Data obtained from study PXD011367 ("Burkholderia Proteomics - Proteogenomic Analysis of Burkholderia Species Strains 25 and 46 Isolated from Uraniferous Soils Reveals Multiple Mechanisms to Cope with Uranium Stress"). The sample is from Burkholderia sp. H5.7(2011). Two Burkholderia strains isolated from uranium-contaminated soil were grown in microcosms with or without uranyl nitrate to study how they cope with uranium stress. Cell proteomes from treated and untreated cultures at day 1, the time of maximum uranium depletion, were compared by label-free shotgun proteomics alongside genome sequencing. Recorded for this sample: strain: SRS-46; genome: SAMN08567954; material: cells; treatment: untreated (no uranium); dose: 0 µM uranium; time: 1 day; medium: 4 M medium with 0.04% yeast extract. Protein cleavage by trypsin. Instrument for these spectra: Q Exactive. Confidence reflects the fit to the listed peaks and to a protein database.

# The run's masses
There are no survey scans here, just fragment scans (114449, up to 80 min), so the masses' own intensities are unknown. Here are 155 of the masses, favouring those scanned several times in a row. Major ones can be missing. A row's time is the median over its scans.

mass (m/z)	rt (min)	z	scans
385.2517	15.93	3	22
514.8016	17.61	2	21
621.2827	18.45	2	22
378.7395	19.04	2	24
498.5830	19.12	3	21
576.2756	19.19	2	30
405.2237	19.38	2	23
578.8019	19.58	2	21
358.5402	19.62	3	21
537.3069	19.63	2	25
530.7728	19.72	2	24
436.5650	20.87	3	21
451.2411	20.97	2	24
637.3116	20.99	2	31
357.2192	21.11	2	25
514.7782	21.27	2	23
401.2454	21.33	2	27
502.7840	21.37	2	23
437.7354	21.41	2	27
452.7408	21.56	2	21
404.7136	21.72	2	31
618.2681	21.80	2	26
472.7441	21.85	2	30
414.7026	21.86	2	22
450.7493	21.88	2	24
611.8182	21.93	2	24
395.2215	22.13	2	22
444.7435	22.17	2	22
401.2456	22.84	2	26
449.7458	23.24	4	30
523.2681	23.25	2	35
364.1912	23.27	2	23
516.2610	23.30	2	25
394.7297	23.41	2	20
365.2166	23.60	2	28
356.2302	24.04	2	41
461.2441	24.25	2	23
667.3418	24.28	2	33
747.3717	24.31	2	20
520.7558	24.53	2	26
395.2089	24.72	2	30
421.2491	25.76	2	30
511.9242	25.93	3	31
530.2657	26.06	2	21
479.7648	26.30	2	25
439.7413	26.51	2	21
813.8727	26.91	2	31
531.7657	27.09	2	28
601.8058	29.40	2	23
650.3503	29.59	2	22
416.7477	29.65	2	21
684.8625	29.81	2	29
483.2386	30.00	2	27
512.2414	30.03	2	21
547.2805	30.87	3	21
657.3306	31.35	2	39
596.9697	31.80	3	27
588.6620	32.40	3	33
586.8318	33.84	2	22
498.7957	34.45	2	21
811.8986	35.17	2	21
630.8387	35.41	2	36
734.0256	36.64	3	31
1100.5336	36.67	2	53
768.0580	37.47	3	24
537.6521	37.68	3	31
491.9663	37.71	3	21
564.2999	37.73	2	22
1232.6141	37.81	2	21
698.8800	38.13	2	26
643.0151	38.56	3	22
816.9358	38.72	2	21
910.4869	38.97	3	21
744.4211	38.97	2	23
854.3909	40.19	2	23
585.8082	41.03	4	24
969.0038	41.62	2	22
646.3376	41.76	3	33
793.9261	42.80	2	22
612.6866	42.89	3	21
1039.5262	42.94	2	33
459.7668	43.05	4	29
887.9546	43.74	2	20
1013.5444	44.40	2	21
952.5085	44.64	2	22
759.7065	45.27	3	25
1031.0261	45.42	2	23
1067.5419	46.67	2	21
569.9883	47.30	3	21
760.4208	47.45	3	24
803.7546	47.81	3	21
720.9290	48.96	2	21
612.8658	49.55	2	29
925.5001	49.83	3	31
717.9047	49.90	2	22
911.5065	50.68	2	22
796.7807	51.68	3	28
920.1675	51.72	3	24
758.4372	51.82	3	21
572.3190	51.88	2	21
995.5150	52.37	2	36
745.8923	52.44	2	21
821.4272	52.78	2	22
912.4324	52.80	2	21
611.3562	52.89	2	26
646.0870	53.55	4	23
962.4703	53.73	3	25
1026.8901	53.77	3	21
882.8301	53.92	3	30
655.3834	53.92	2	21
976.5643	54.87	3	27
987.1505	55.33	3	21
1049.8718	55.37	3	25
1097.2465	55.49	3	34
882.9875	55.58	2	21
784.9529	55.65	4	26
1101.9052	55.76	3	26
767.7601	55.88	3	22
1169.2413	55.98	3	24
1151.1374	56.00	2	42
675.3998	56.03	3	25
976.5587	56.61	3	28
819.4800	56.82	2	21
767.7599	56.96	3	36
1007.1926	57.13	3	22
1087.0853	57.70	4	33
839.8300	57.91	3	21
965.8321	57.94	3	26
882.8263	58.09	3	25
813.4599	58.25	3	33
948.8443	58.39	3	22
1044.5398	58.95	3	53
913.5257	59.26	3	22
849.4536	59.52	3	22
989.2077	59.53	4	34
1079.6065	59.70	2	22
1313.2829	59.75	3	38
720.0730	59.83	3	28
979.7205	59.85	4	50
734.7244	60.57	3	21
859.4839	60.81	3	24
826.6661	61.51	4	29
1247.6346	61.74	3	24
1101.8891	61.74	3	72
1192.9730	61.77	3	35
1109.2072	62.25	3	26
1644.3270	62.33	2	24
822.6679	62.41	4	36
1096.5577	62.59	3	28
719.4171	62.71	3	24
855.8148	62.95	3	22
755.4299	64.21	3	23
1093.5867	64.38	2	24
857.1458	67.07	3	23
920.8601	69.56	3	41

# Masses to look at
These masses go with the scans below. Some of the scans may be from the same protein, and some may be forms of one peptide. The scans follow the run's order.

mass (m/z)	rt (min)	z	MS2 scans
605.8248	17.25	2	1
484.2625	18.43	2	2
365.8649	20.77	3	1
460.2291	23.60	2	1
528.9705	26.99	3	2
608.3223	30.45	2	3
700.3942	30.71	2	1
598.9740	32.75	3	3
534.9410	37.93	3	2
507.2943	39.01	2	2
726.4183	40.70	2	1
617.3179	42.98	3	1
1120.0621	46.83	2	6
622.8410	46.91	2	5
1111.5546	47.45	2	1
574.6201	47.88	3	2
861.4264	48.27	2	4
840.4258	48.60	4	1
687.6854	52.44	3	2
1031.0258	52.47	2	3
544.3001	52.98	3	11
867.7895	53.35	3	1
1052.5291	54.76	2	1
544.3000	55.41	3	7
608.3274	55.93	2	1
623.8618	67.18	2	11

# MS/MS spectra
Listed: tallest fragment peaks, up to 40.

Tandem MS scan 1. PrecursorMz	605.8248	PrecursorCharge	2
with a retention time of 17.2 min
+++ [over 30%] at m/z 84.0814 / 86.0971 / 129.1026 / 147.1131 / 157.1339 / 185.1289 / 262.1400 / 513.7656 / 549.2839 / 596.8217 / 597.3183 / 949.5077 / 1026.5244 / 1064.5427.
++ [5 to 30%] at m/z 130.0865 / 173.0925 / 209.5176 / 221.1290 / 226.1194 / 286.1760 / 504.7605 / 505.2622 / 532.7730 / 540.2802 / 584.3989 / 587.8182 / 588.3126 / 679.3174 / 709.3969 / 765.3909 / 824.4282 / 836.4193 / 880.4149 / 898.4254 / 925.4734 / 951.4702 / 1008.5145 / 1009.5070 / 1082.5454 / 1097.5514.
Labelled peaks:
84.08 immonium K-17
86.10 immonium L/I
129.10 y(1)-18
130.09 y(1)-17
147.11 y(1)
157.13 a(2)
173.09 internal-AT
185.13 b(2)
262.14 y(2)
286.18 b(3)
504.76 y(8)-18^2
513.77 y(8)^2
532.77 b(9)^2
540.28 y(9)-18^2
549.28 y(9)^2
596.82 precursor-18^2
597.32 precursor-17^2
709.40 y(5)
824.43 y(6)
925.47 y(7)
949.51 b(8)
1008.51 y(8)-18
1026.52 y(8)
1064.54 b(9)
1097.55 y(9)
Best candidate: LATTDRYKDK, probability 99%

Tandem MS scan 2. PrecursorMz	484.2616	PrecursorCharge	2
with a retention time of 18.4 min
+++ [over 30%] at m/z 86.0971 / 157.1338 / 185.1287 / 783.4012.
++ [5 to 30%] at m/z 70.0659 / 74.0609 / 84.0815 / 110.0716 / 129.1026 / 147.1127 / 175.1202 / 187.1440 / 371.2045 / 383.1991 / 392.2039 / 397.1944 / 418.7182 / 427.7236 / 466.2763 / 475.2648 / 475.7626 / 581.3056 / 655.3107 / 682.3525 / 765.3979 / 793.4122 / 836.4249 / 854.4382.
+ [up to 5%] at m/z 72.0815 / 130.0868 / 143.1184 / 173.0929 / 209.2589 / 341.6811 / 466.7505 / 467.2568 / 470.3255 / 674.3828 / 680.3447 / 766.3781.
Relative to scan 1, this peptide measures about 243.13 Da lighter. The peaks in common include scan 1's b(2) and y(1). Shifted by that mass, divided by the ion's charge: scan 1's y(5) to 466.28 (y(3) here), y(6) to 581.31 (y(4) here), y(7) to 682.35 (y(5) here), y(8) to 783.40 (y(6) here), y(8)^2 to 392.20 (y(6)^2 here).
Labelled peaks:
74.06 immonium T
84.08 immonium K-17
86.10 immonium L/I
129.10 y(1)-18
130.09 y(1)-17
147.11 y(1)
157.13 a(2)
173.09 internal-AT
185.13 b(2)
341.68 y(5)^2
383.20 y(6)-18^2
392.20 y(6)^2
418.72 y(7)-18^2
427.72 y(7)^2
466.28 y(3)
475.26 precursor-18^2
581.31 y(4)
682.35 y(5)
766.38 y(6)-17
783.40 y(6)
836.42 y(7)-18
854.44 y(7)
Best candidate: LATTDRYK, probability 99%

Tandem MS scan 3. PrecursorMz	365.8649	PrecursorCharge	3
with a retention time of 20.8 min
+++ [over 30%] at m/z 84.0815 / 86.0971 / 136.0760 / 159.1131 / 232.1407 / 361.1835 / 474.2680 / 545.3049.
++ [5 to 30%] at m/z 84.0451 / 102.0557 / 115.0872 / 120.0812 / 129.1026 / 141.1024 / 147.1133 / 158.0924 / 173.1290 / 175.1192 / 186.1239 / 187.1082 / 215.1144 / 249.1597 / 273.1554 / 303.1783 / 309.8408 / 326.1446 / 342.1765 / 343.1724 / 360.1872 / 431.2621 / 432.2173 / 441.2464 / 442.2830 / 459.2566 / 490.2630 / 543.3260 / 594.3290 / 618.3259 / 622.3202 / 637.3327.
Labelled peaks:
84.05 immonium E-18
84.08 immonium K-17
86.10 immonium L/I
102.06 immonium E
136.08 immonium Y
158.09 y(1)-17
159.11 internal-SV-28
175.12 y(1)
186.12 b(2)
187.11 internal-SV
215.11 y(2)-17
232.14 y(2)
273.16 b(3)
342.18 b(4)-18
343.17 y(3)-18
360.19 b(4)
361.18 y(3)
431.26 a(5)
441.25 b(5)-18
459.26 b(5)
474.27 y(4)
594.33 a(6)
622.32 b(6)
637.33 y(5)
Best candidate: KGSSVYIEGR, probability 99%

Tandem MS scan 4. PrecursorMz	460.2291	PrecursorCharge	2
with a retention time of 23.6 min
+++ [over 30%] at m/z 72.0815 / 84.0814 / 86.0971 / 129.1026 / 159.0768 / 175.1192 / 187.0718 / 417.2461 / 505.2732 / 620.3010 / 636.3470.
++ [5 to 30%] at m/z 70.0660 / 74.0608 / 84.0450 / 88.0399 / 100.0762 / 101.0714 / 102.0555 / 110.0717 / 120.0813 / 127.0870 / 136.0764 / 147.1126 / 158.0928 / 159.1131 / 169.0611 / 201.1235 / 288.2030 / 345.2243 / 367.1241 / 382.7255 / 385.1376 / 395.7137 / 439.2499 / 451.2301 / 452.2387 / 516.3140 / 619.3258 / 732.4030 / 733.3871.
Labelled peaks:
74.06 immonium T
86.10 immonium L/I
88.04 a(1)
158.09 y(1)-17
159.08 a(2)
169.06 b(2)-18
175.12 y(1)
187.07 b(2)
505.27 y(5)
620.30 y(6)
733.39 y(7)
Best candidate: DALDSAATR, probability 80% or anything else, probability 20%

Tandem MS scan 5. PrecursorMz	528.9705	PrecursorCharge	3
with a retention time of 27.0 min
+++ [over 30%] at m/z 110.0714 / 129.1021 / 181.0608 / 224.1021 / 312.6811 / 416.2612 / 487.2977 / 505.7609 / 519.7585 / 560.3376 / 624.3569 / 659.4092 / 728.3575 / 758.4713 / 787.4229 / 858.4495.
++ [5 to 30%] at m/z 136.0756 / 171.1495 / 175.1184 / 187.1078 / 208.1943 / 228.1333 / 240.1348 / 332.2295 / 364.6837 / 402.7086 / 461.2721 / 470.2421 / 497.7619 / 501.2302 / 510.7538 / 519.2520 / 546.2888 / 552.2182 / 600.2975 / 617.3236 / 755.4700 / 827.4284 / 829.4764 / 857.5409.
Labelled peaks:
129.10 y(1)-18
187.11 y(2)-17
332.23 y(3)
364.68 b(7)^2
461.27 y(4)
501.23 b(5)
560.34 y(5)
600.30 b(6)
659.41 y(6)
728.36 b(7)
758.47 y(7)
827.43 b(8)
857.54 y(8)
Best candidate: DKAADVQVVVVEKGK, probability 99%

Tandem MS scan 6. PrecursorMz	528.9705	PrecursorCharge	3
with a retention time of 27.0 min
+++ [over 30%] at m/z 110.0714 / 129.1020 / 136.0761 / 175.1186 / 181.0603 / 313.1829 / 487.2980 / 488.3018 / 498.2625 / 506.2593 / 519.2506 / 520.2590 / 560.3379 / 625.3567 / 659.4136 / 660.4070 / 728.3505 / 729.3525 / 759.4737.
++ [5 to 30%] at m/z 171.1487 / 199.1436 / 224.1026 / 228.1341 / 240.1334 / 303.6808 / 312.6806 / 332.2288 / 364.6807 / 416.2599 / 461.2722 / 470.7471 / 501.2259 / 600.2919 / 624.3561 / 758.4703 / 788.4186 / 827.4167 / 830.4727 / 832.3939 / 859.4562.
Same precursor as scan 5 and at about the same time. The peaks in common include that scan's b(7), b(7)^2, b(8), y(3), y(4), y(5), y(6) and y(7).
Labelled peaks:
129.10 y(1)-18
332.23 y(3)
364.68 b(7)^2
461.27 y(4)
501.23 b(5)
560.34 y(5)
600.29 b(6)
659.41 y(6)
728.35 b(7)
758.47 y(7)
827.42 b(8)
Best candidate: DKAADVQVVVVEKGK, probability 99%

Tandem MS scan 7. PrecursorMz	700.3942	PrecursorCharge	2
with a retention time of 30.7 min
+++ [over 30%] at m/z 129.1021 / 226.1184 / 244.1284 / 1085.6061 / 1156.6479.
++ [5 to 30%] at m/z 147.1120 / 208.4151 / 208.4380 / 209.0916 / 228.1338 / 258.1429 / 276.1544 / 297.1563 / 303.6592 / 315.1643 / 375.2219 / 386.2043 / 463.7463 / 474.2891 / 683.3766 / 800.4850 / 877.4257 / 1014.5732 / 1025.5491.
Relative to scan 5, this peptide measures about 185.12 Da lighter. Moved by the same mass: scan 5's y(3) to 147.11 (y(1) here), y(4) to 276.15 (y(2) here), y(5) to 375.22 (y(3) here), y(6) to 474.29 (y(4) here).
Labelled peaks:
129.10 y(1)-18
147.11 y(1)
226.12 b(2)-18
228.13 internal-VQ
244.13 b(2)
258.14 y(2)-18
276.15 y(2)
297.16 b(3)-18
315.16 b(3)
375.22 y(3)
386.20 b(4)
463.75 b(9)^2
474.29 y(4)
800.49 y(7)
1014.57 y(9)
1025.55 b(10)
1085.61 y(10)
1156.65 y(11)
Best candidate: DKAADVQVVVVEK, probability 99%

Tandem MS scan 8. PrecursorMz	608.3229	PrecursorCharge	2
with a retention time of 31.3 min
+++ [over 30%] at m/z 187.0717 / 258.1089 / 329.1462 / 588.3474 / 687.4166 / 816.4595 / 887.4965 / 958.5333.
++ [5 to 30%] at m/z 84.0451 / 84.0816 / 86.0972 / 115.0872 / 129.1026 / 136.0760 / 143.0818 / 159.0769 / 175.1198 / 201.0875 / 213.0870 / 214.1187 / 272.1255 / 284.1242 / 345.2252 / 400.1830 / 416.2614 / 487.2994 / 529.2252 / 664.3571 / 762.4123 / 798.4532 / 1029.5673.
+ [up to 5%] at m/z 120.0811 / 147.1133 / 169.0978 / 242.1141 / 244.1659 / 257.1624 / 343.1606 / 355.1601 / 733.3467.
Labelled peaks:
84.05 immonium E-18
86.10 immonium L/I
115.09 internal-AA-28
143.08 internal-AA
175.12 y(1)
201.09 internal-EA
258.11 b(2)
329.15 b(3)
416.26 y(3)
487.30 y(4)
887.50 y(8)
958.53 y(9)
Best candidate: QEAESLAAQIR, probability 65% or AAADADGATLLAR, probability 15% or anything else, probability 20%

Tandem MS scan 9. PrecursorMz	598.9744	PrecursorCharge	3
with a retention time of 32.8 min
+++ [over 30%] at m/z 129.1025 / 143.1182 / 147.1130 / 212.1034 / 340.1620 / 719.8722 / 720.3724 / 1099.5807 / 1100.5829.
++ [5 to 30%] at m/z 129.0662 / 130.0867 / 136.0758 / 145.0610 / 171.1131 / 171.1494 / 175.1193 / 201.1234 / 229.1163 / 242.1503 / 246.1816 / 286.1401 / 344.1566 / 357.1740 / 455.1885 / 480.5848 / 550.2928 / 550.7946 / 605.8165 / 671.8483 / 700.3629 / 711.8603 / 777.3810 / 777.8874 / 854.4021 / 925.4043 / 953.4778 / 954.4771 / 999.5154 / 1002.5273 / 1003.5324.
Labelled peaks:
129.07 b(2)
129.10 y(1)-18
130.09 y(1)-17
147.11 y(1)
242.15 b(3)
246.18 y(2)
286.14 internal-GLD
340.16 internal-PNQ
357.17 b(4)
455.19 internal-DPNQ
550.29 y(9)^2
719.87 y(12)^2
777.38 y(6)
1002.53 y(8)
1003.53 y(8) 13C
1099.58 y(9)
Best candidate: AGLDPNQPPKTWDEVK, probability 99%

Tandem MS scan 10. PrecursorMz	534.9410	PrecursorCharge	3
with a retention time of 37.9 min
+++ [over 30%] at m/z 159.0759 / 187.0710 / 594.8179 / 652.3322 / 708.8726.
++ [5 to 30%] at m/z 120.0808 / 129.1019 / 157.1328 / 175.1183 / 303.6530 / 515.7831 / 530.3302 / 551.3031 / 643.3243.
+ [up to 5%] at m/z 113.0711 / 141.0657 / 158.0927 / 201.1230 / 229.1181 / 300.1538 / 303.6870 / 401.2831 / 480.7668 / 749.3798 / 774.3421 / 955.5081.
Labelled peaks:
158.09 y(1)-17
159.08 a(2)
175.12 y(1)
187.07 b(2)
201.12 internal-LD-28
229.12 internal-LD
300.15 b(3)
401.28 y(3)
515.78 y(9)^2
530.33 y(4)
551.30 y(10)^2
594.82 y(11)^2
643.32 y(12)-18^2
652.33 y(12)^2
708.87 y(13)^2
Best candidate: DALDSAATRGDELLR, probability 99%

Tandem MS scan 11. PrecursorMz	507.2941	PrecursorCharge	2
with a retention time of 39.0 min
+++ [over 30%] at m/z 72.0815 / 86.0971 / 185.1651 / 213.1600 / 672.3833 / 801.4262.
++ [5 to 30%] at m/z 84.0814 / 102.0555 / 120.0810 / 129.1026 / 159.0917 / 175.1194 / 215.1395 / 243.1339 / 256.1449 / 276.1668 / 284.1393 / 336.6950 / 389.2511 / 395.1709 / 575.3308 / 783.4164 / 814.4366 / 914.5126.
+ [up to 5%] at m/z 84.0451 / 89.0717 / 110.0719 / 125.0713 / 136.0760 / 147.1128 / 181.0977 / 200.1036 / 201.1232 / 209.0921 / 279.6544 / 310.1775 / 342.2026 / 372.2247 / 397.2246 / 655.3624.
Labelled peaks:
72.08 immonium V
84.05 immonium E-18
86.10 immonium L/I
102.06 immonium E
159.09 immonium W
175.12 y(1)
185.17 a(2)
213.16 b(2)
215.14 internal-LT
243.13 internal-LE
256.14 internal-PW-28
276.17 y(2)
279.65 y(4)-17^2
284.14 internal-PW
336.70 y(5)^2
342.20 b(3)
372.22 y(3)-17
389.25 y(3)
397.22 internal-PWL
575.33 y(4)
655.36 y(5)-17
672.38 y(5)
783.42 y(6)-18
801.43 y(6)
914.51 y(7)
Best candidate: VLEPWLTR, probability 99%

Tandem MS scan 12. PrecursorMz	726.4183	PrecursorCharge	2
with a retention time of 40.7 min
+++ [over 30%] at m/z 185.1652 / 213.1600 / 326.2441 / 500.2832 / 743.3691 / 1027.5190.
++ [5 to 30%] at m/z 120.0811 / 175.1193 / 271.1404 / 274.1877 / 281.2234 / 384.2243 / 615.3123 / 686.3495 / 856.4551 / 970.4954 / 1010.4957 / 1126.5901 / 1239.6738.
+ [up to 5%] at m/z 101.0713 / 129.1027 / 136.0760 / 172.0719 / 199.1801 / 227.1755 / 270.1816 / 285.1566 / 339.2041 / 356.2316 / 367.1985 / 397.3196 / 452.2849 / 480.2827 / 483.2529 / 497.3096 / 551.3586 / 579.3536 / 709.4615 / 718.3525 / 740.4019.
Labelled peaks:
172.07 internal-GN
175.12 y(1)
185.17 a(2)
199.18 internal-IL-28
213.16 b(2)
227.18 internal-IL
270.18 internal-LVG
271.14 internal-VGN
274.19 y(2)
285.16 internal-GNL
326.24 b(3)
384.22 internal-LVGN
483.25 y(4)-17
500.28 y(4)
579.35 b(6)-17
615.31 y(5)
686.35 y(6)
709.46 b(7)
743.37 y(7)
856.46 y(8)
970.50 y(9)
1010.50 y(10)-17
1027.52 y(10)
1126.59 y(11)
1239.67 y(12)
Best candidate: VILVGNLGADPEVR, probability 95%

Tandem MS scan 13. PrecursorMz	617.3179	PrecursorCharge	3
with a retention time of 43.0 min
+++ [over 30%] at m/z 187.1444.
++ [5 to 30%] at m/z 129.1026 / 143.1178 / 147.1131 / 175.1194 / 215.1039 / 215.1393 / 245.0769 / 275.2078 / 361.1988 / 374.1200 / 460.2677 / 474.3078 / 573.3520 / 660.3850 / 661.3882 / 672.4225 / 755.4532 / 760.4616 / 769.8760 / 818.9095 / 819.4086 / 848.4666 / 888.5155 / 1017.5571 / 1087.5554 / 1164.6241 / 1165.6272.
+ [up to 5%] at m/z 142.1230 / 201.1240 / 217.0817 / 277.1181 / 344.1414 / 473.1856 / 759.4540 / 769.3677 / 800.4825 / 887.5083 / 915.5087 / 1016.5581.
Labelled peaks:
129.10 y(1)-18
147.11 y(1)
187.14 a(2)
215.10 internal-VD
215.14 b(2)
217.08 internal-DE-28
245.08 internal-DE
275.21 y(2)
277.12 internal-EF
374.12 internal-DEE
473.19 internal-VDEE
474.31 y(4)
660.39 y(5)
759.45 y(6)
887.51 y(7)
1016.56 y(8)
Best candidate: TIVDEEFEQVWAQKK, probability 99%
Likely interfering peptide: FGDDQVLVWR/2 at m/z 617.82, with y(1) 175.12, y(2) 361.20, y(3) 460.27, y(4) 573.35, y(5) 672.42, y(6) 800.48, y(7) 915.51, y(9) 1087.56

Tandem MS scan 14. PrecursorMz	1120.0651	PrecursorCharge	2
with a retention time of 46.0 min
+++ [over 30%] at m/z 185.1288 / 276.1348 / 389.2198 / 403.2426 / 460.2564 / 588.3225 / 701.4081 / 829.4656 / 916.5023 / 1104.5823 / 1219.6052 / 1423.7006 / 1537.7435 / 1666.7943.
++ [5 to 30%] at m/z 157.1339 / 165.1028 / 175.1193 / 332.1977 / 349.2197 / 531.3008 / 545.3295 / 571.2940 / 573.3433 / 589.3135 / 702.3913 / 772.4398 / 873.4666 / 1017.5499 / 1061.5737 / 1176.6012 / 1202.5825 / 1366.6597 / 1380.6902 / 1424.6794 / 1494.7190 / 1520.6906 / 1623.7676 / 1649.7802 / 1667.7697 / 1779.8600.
Labelled peaks: nothing assigned
Best candidate: no peptide assigned

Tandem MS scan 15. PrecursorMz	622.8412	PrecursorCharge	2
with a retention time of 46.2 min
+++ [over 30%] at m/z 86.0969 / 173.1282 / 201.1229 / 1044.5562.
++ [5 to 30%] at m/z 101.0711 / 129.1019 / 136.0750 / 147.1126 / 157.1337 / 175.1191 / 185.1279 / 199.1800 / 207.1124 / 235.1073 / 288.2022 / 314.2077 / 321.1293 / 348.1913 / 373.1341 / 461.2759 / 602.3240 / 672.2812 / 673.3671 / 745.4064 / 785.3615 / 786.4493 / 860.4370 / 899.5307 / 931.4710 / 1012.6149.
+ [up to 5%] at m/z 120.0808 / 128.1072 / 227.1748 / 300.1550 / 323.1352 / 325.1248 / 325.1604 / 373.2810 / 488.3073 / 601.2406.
Labelled peaks:
86.10 immonium L/I
129.10 y(1)-18
147.11 y(1)
157.13 internal-LA-28
173.13 a(2)
185.13 internal-LA
199.18 internal-LL-28
201.12 b(2)
227.17 internal-LL
300.16 internal-LAD
314.21 b(3)
373.13 internal-DAE[Carbamidomethyl]
373.28 y(3)
488.31 y(4)
745.41 y(6)
860.44 y(7)
931.47 y(8)
1044.56 y(9)
Best candidate: TVLADAE[Carbamidomethyl]DLLK, probability 70% or anything else, probability 30%

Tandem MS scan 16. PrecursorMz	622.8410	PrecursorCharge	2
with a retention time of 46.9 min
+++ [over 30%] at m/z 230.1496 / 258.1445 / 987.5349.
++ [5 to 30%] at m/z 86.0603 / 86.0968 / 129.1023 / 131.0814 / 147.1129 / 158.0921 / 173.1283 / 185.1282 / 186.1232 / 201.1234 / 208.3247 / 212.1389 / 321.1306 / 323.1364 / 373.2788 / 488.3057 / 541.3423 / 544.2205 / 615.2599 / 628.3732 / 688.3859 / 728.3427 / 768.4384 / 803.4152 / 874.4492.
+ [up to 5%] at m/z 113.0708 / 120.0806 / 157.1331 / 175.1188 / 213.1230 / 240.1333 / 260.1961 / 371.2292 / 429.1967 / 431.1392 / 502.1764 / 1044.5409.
Labelled peaks: nothing assigned
Best candidate: no reliable match

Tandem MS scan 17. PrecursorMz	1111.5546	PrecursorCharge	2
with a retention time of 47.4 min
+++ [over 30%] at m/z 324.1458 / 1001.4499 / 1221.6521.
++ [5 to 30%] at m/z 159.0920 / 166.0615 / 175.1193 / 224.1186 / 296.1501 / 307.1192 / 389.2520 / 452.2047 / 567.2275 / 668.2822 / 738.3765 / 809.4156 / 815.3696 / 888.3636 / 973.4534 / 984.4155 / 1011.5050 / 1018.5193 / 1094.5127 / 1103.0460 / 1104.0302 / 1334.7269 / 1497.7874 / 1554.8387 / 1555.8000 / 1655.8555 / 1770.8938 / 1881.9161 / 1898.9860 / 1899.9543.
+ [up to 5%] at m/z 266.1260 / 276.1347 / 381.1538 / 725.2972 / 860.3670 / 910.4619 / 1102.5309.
Labelled peaks: nothing assigned
Best candidate: unassigned

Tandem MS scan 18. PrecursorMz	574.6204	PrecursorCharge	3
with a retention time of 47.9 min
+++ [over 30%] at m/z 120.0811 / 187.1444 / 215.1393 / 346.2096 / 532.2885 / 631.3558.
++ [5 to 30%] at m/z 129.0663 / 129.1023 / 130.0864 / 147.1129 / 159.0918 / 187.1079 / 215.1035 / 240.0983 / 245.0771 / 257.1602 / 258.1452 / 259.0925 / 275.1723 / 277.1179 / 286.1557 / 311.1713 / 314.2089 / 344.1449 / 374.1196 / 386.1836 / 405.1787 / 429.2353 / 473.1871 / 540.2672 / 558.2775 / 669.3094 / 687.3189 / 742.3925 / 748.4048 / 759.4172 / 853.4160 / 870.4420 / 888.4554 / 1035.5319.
Relative to scan 13, this peptide measures about 128.09 Da lighter. Shared peaks include scan 13's b(2) and y(1). Moved by the same mass: that scan's y(4) to 346.21 (y(3) here), y(5) to 532.29 (y(4) here), y(6) to 631.36 (y(5) here), y(7) to 759.42 (y(6) here), y(8) to 888.46 (y(7) here).
Labelled peaks:
120.08 immonium F
129.10 y(1)-18
130.09 y(1)-17
147.11 y(1)
159.09 immonium W
187.11 internal-VD-28
187.14 a(2)
215.10 internal-VD
215.14 b(2)
245.08 internal-DE
257.16 y(2)-18
258.15 y(2)-17
259.09 internal-EE
275.17 y(2)
277.12 internal-EF
286.16 internal-VW
314.21 b(3)
344.14 internal-VDE
346.21 y(3)
374.12 internal-DEE
386.18 internal-WAQ
405.18 internal-FEQ
429.24 b(4)
473.19 internal-VDEE
532.29 y(4)
540.27 b(5)-18
558.28 b(5)
631.36 y(5)
669.31 b(6)-18
687.32 b(6)
742.39 y(6)-17
759.42 y(6)
870.44 y(7)-18
888.46 y(7)
1035.53 y(8)
Best candidate: TIVDEEFEQVWAQK, probability 99%

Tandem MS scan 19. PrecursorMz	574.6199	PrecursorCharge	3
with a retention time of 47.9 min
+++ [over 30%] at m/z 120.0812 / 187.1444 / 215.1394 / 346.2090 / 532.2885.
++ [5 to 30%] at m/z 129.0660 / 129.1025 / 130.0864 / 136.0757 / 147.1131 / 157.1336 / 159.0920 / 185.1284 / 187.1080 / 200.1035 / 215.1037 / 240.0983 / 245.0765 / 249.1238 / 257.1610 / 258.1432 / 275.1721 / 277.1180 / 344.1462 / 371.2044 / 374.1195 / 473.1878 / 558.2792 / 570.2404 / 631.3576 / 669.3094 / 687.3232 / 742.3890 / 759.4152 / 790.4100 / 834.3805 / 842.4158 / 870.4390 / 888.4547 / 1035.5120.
The same precursor as scan 18 and at about the same time. The peaks in common include that scan's b(6), y(1), y(2), y(3), y(4), y(5), y(6) and y(7).
Labelled peaks:
120.08 immonium F
129.10 y(1)-18
130.09 y(1)-17
147.11 y(1)
159.09 immonium W
187.11 internal-VD-28
187.14 a(2)
200.10 internal-AQ
215.10 internal-VD
215.14 b(2)
245.08 internal-DE
249.12 internal-EF-28
257.16 y(2)-18
258.14 y(2)-17
275.17 y(2)
277.12 internal-EF
344.15 internal-VDE
346.21 y(3)
374.12 internal-DEE
473.19 internal-VDEE
532.29 y(4)
558.28 b(5)
631.36 y(5)
669.31 b(6)-18
687.32 b(6)
742.39 y(6)-17
759.42 y(6)
888.45 y(7)
Best candidate: TIVDEEFEQVWAQK, probability 99%

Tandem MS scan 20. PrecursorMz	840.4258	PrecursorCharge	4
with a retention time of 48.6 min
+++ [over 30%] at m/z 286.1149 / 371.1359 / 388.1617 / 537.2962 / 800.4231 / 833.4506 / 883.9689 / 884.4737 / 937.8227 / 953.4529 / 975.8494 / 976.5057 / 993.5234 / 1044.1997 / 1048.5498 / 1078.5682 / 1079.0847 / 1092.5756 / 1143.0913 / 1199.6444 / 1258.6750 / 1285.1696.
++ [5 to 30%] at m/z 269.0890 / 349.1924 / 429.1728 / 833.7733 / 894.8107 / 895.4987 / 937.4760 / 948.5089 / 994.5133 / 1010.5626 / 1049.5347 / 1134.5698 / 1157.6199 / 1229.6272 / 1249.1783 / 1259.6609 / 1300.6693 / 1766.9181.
Labelled peaks:
269.09 b(3)-17
286.11 b(3)
349.19 y(3)
883.97 y(15)^2
884.47 y(15)^2 13C
937.82 y(25)^3
976.51 y(8)-17
993.52 y(8)
1044.20 y(28)^3
1078.57 y(18)^2
1134.57 y(19)-17^2
1143.09 y(19)^2
1199.64 y(20)^2
1249.18 y(21)^2
1766.92 y(15)
Best candidate: NNGFDGADAVLEFNKPQQVAHIQFLQQMAK, probability 90%

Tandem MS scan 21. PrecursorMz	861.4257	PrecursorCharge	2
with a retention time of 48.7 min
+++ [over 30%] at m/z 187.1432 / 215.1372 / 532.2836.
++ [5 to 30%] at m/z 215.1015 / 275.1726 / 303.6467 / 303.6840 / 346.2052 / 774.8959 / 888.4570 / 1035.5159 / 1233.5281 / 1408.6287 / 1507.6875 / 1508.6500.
The same neutral mass as scan 19, at another charge. Recurring here: that scan's b(2), y(2), y(3), y(4) and y(7).
Labelled peaks:
187.14 a(2)
215.10 internal-VD
215.14 b(2)
275.17 y(2)
346.21 y(3)
532.28 y(4)
888.46 y(7)
1035.52 y(8)
1408.63 y(11)
1507.69 y(12)
Best candidate: TIVDEEFEQVWAQK, probability 99%

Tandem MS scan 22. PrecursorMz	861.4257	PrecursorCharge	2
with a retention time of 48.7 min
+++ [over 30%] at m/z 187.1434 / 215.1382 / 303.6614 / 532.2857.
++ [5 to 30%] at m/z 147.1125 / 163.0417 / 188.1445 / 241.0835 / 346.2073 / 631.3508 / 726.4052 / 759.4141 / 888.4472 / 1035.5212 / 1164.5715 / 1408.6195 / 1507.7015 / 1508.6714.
The same precursor as scan 21 and at about the same time. Recurring here: that scan's b(2), y(3), y(4), y(7), y(8), y(11) and y(12).
Labelled peaks:
147.11 y(1)
187.14 a(2)
188.14 a(2) 13C
215.14 b(2)
346.21 y(3)
532.29 y(4)
631.35 y(5)
759.41 y(6)
888.45 y(7)
1035.52 y(8)
1164.57 y(9)
1408.62 y(11)
1507.70 y(12)
Best candidate: TIVDEEFEQVWAQK, probability 99%

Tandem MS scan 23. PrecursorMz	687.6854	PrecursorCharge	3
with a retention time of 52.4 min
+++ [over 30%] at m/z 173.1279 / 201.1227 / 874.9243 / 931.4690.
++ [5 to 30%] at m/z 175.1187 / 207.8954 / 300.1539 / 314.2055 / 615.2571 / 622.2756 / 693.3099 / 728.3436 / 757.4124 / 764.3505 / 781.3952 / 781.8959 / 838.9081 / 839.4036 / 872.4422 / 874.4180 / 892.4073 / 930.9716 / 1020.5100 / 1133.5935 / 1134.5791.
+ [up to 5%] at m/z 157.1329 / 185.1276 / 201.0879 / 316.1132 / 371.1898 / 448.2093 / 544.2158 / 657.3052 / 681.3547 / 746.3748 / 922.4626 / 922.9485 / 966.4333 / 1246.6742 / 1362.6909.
Labelled peaks:
157.13 internal-LA-28
173.13 a(2)
175.12 y(1)
185.13 internal-LA
201.09 internal-AE
201.12 b(2)
300.15 internal-LAD
314.21 b(3)
316.11 internal-DAE
371.19 internal-LADA
448.21 y(4)
622.28 y(6)
681.35 y(13)^2
693.31 y(7)
764.35 y(8)
781.40 y(15)^2
781.90 y(15)^2 13C
838.91 y(16)^2
839.40 y(16)^2 13C
874.42 y(17)^2
892.41 y(9)
922.46 y(18)-17^2
930.97 y(18)^2
1020.51 y(10)
1133.59 y(11)
1246.67 y(12)
Best candidate: TVLADAEDLLKQAASSTGDR, probability 99%

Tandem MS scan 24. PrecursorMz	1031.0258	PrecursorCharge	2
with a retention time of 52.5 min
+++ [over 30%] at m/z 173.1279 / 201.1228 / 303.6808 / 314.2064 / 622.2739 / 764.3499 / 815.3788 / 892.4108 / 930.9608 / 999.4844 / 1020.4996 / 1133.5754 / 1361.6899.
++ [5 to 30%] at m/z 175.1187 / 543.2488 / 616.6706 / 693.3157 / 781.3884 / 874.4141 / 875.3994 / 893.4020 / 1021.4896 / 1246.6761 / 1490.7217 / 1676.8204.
The same neutral mass as scan 23, in a different charge state and at about the same time. Recurring here: scan 23's y(8), y(9), y(10), y(11), y(12), y(15)^2, y(17)^2 and y(18)^2.
Labelled peaks:
173.13 a(2)
175.12 y(1)
201.12 b(2)
314.21 b(3)
622.27 y(6)
693.32 y(7)
764.35 y(8)
781.39 y(15)^2
815.38 b(8)
874.41 y(17)^2
875.40 y(9)-17
892.41 y(9)
930.96 y(18)^2
1020.50 y(10)
1133.58 y(11)
1246.68 y(12)
1361.69 y(13)
1490.72 y(14)
1676.82 y(16)
Best candidate: TVLADAEDLLKQAASSTGDR, probability 99%

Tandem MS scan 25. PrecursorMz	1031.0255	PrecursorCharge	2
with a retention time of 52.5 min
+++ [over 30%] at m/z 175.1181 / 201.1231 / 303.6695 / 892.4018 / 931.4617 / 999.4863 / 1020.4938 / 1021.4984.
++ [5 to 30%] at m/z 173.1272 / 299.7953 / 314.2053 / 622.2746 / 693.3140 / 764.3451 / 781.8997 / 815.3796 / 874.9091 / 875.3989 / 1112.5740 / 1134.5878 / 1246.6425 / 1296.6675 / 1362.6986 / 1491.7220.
The same precursor as scan 24 and at about the same time. Recurring here: scan 24's b(3), b(8), y(1), y(6), y(7), y(8), y(9) and y(10).
Labelled peaks:
173.13 a(2)
175.12 y(1)
201.12 b(2)
314.21 b(3)
622.27 y(6)
693.31 y(7)
764.35 y(8)
815.38 b(8)
875.40 y(9)-17
892.40 y(9)
1020.49 y(10)
1021.50 y(10) 13C
1246.64 y(12)
Best candidate: TVLADAEDLLKQAASSTGDR, probability 90%

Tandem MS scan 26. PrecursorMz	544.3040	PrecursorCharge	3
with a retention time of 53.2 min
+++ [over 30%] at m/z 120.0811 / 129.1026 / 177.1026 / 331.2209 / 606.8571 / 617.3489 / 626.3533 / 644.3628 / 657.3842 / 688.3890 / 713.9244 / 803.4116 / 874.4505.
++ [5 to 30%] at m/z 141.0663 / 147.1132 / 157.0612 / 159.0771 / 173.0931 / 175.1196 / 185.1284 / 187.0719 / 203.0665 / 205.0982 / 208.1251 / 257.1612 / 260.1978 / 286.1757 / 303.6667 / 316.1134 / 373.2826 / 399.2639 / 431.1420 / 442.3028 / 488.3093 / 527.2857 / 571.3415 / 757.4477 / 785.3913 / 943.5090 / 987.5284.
Labelled peaks:
129.10 y(1)-18
147.11 y(1)
159.08 internal-AD-28
185.13 internal-LA
187.07 internal-AD
203.07 b(2)
260.20 y(2)
316.11 internal-DAE
373.28 y(3)
431.14 internal-DAED
442.30 internal-IKTV
488.31 y(4)
527.29 b(5)-18
617.35 y(5)
626.35 b(6)-18
644.36 b(6)
688.39 y(6)
757.45 b(7)
803.41 y(7)
874.45 y(8)
943.51 b(9)
987.53 y(9)
Best candidate: SDIKTVLADAEDLLK, probability 99%

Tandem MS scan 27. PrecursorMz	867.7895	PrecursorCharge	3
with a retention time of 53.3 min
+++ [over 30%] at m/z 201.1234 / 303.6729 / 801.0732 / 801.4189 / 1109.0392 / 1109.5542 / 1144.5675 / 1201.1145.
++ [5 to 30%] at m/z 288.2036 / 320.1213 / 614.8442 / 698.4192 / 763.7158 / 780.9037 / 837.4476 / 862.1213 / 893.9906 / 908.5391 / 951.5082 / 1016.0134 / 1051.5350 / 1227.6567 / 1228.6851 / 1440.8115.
Relative to scan 24, the neutral mass is about 540.31 Da heavier. Shared peaks include scan 24's b(2). Moved by the same mass, divided by the ion's charge: scan 24's y(15)^2 to 1051.54 (y(20)^2 here), y(17)^2 to 1144.57 (y(22)^2 here), y(18)^2 to 1201.11 (y(23)^2 here).
Labelled peaks:
201.12 b(2)
288.20 y(2)
780.90 y(15)^2
801.07 y(23)^3
837.45 y(16)^2
862.12 precursor-17^3
893.99 y(17)^2
951.51 y(18)^2
1016.01 y(19)^2
1051.54 y(20)^2
1109.04 y(21)^2
1144.57 y(22)^2
1201.11 y(23)^2
Best candidate: TVLADAEDLLKQAASSTGDRAAELR, probability 90%

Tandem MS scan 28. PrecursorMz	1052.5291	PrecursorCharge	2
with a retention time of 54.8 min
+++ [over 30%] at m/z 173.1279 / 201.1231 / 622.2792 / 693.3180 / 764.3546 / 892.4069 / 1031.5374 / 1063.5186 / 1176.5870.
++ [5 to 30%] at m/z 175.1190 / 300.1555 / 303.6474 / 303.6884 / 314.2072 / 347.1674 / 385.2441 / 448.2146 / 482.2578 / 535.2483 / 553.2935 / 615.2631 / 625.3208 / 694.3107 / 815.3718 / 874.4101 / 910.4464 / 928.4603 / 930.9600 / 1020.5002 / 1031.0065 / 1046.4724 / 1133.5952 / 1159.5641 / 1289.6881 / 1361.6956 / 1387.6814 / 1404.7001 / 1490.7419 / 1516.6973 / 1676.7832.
Relative to scan 24, this peptide measures about 43.01 Da heavier. Shared peaks include scan 24's b(2), b(3), b(8), y(1), y(6), y(7), y(8) and y(9). Shifted by that mass: that scan's y(10) to 1063.52, y(11) to 1176.59, y(12) to 1289.69, y(13) to 1404.70.
Labelled peaks:
173.13 a(2)
175.12 y(1)
201.12 b(2)
300.16 internal-LAD
314.21 b(3)
347.17 y(3)
385.24 b(4)
448.21 y(4)
482.26 b(5)-18
535.25 y(5)
553.29 b(6)-18
622.28 y(6)
693.32 y(7)
764.35 y(8)
815.37 b(8)
874.41 y(9)-18
892.41 y(9)
910.45 b(9)-18
928.46 b(9)
1046.47 y(10)-17
1063.52 y(10)
1159.56 y(11)-17
1176.59 y(11)
1289.69 y(12)
1387.68 y(13)-17
1404.70 y(13)
Best candidate: TVLADAEDLLK[Carbamyl]QAASSTGDR, probability 90%

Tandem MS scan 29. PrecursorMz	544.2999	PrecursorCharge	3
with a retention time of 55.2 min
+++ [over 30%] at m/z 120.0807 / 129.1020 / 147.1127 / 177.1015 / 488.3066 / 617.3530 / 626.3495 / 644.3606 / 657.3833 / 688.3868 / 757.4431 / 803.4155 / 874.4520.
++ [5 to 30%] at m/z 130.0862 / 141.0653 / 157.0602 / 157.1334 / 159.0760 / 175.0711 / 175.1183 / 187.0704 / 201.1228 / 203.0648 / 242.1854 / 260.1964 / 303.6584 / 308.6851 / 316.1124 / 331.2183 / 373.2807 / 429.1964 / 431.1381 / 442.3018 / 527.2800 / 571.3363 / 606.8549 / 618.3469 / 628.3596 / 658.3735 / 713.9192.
Same precursor as scan 26, but 2 min later. The peaks in common include that scan's y(1), y(2), y(3), y(4), y(5), y(6), y(7) and y(8).
Labelled peaks:
129.10 y(1)-18
130.09 y(1)-17
147.11 y(1)
159.08 internal-AD-28
175.07 a(2)
187.07 internal-AD
201.12 internal-TV
203.06 b(2)
242.19 y(2)-18
260.20 y(2)
316.11 internal-DAE
373.28 y(3)
429.20 internal-AEDL
431.14 internal-DAED
442.30 internal-IKTV
488.31 y(4)
527.28 b(5)-18
617.35 y(5)
626.35 b(6)-18
644.36 b(6)
658.37 y(12)^2
688.39 y(6)
757.44 b(7)
803.42 y(7)
874.45 y(8)
Best candidate: SDIKTVLADAEDLLK, probability 99%

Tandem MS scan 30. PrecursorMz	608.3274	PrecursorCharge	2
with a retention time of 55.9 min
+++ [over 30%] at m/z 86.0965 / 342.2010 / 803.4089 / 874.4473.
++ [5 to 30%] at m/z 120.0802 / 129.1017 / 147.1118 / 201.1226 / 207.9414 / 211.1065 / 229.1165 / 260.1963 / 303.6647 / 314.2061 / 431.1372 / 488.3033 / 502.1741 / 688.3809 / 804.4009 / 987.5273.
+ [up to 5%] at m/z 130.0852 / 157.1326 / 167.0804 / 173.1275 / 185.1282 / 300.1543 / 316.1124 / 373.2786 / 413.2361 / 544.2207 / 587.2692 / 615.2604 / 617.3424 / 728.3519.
Relative to scan 29, the neutral mass is about 415.24 Da lighter. The peaks in common include that scan's y(1), y(2), y(3), y(4), y(5), y(6), y(7) and y(8). Moved by the same mass: scan 29's b(6) to 229.12 (b(2) here), b(7) to 342.20 (b(3) here).
Labelled peaks:
86.10 immonium L/I
129.10 y(1)-18
130.09 y(1)-17
147.11 y(1)
157.13 internal-LA-28
185.13 internal-LA
201.12 a(2)
211.11 b(2)-18
229.12 b(2)
260.20 y(2)
300.15 internal-LAD
314.21 a(3)
316.11 internal-DAE
342.20 b(3)
373.28 y(3)
413.24 b(4)
431.14 internal-DAED
488.30 y(4)
617.34 y(5)
688.38 y(6)
803.41 y(7)
874.45 y(8)
987.53 y(9)
Best candidate: [Formyl]-TVLADAEDLLK, probability 80% or T[Formyl]VLADAEDLLK, probability 5%

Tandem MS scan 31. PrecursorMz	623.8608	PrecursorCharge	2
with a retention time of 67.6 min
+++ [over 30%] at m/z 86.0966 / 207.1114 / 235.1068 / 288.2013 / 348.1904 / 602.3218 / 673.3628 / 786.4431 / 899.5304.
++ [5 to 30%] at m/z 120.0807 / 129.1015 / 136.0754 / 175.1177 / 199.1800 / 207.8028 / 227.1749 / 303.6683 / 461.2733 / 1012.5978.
Labelled peaks: nothing assigned
Best candidate: no peptide assigned

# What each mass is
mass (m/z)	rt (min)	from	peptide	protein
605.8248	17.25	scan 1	LATTDRYKDK	Single-stranded DNA-binding protein (A0A107ERP6)
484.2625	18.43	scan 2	LATTDRYK	Single-stranded DNA-binding protein (A0A107ERP6)
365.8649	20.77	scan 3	KGSSVYIEGR	Single-stranded DNA-binding protein (A0A107ERP6)
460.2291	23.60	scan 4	DALDSAATR (uncertain)	sn-glycerol-3-phosphate-binding periplasmic protein UgpB (A0A107G9V6), if the peptide is right
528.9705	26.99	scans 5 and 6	DKAADVQVVVVEKGK	DUF883 domain-containing protein (A0A2S8I9P6)
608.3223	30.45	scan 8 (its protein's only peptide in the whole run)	QEAESLAAQIR (uncertain)	Rhomboid family intramembrane serine protease (A0A103QVT5), if the peptide is right (rests on one peptide)
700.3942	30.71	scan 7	DKAADVQVVVVEK	DUF883 domain-containing protein (A0A2S8I9P6)
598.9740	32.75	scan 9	AGLDPNQPPKTWDEVK	sn-glycerol-3-phosphate-binding periplasmic protein UgpB (A0A107G9V6)
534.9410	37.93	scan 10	DALDSAATRGDELLR	sn-glycerol-3-phosphate-binding periplasmic protein UgpB (A0A107G9V6)
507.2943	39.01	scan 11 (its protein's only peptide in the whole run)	VLEPWLTR	Uncharacterized protein (A0A1B4PSH9) (rests on one peptide)
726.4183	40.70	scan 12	VILVGNLGADPEVR	Single-stranded DNA-binding protein (A0A107ERP6)
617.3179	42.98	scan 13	TIVDEEFEQVWAQKK	sn-glycerol-3-phosphate-binding periplasmic protein UgpB (A0A107G9V6)
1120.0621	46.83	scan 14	unknown	-
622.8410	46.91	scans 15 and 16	TVLADAE[Carbamidomethyl]DLLK (uncertain)	DUF883 domain-containing protein (A0A2S8I9P6), if the peptide is right
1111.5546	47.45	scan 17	unknown	-
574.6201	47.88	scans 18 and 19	TIVDEEFEQVWAQK	sn-glycerol-3-phosphate-binding periplasmic protein UgpB (A0A107G9V6)
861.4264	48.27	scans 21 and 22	TIVDEEFEQVWAQK	sn-glycerol-3-phosphate-binding periplasmic protein UgpB (A0A107G9V6)
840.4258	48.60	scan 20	NNGFDGADAVLEFNKPQQVAHIQFLQQMAK	sn-glycerol-3-phosphate-binding periplasmic protein UgpB (A0A107G9V6)
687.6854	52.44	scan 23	TVLADAEDLLKQAASSTGDR	DUF883 domain-containing protein (A0A2S8I9P6)
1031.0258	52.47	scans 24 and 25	TVLADAEDLLKQAASSTGDR	DUF883 domain-containing protein (A0A2S8I9P6)
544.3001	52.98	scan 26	SDIKTVLADAEDLLK	DUF883 domain-containing protein (A0A2S8I9P6)
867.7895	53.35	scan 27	TVLADAEDLLKQAASSTGDRAAELR	DUF883 domain-containing protein (A0A2S8I9P6)
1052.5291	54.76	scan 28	TVLADAEDLLK[Carbamyl]QAASSTGDR	DUF883 domain-containing protein (A0A2S8I9P6)
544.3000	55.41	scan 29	SDIKTVLADAEDLLK	DUF883 domain-containing protein (A0A2S8I9P6)
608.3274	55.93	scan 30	[Formyl]-TVLADAEDLLK (site uncertain)	DUF883 domain-containing protein (A0A2S8I9P6)
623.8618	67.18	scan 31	unknown	-

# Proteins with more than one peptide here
- Scans 1, 2, 3 and 12: 4 peptides of Single-stranded DNA-binding protein (WL73_05325, A0A107ERP6, Burkholderia ubonensis). These scans cover residues 7-20, 33-42 and 72-81 of its 183 residues.
- Scans 5, 6, 7, 23, 24, 25, 26, 27, 28, 29 and 30: 6 peptides of DUF883 domain-containing protein (C5615_31950, A0A2S8I9P6, Burkholderia cepacia). These scans cover residues 11-39 and 51-65 of its 100 residues. Scan 15 may belong here too.
- Scans 9, 10, 13, 18, 19, 20, 21 and 22: 5 peptides of sn-glycerol-3-phosphate-binding periplasmic protein UgpB (WL73_08345, A0A107G9V6, Burkholderia ubonensis). These scans cover residues 165-180, 220-249, 405-419 and 423-437 of its 444 residues. Scan 4 may belong here too.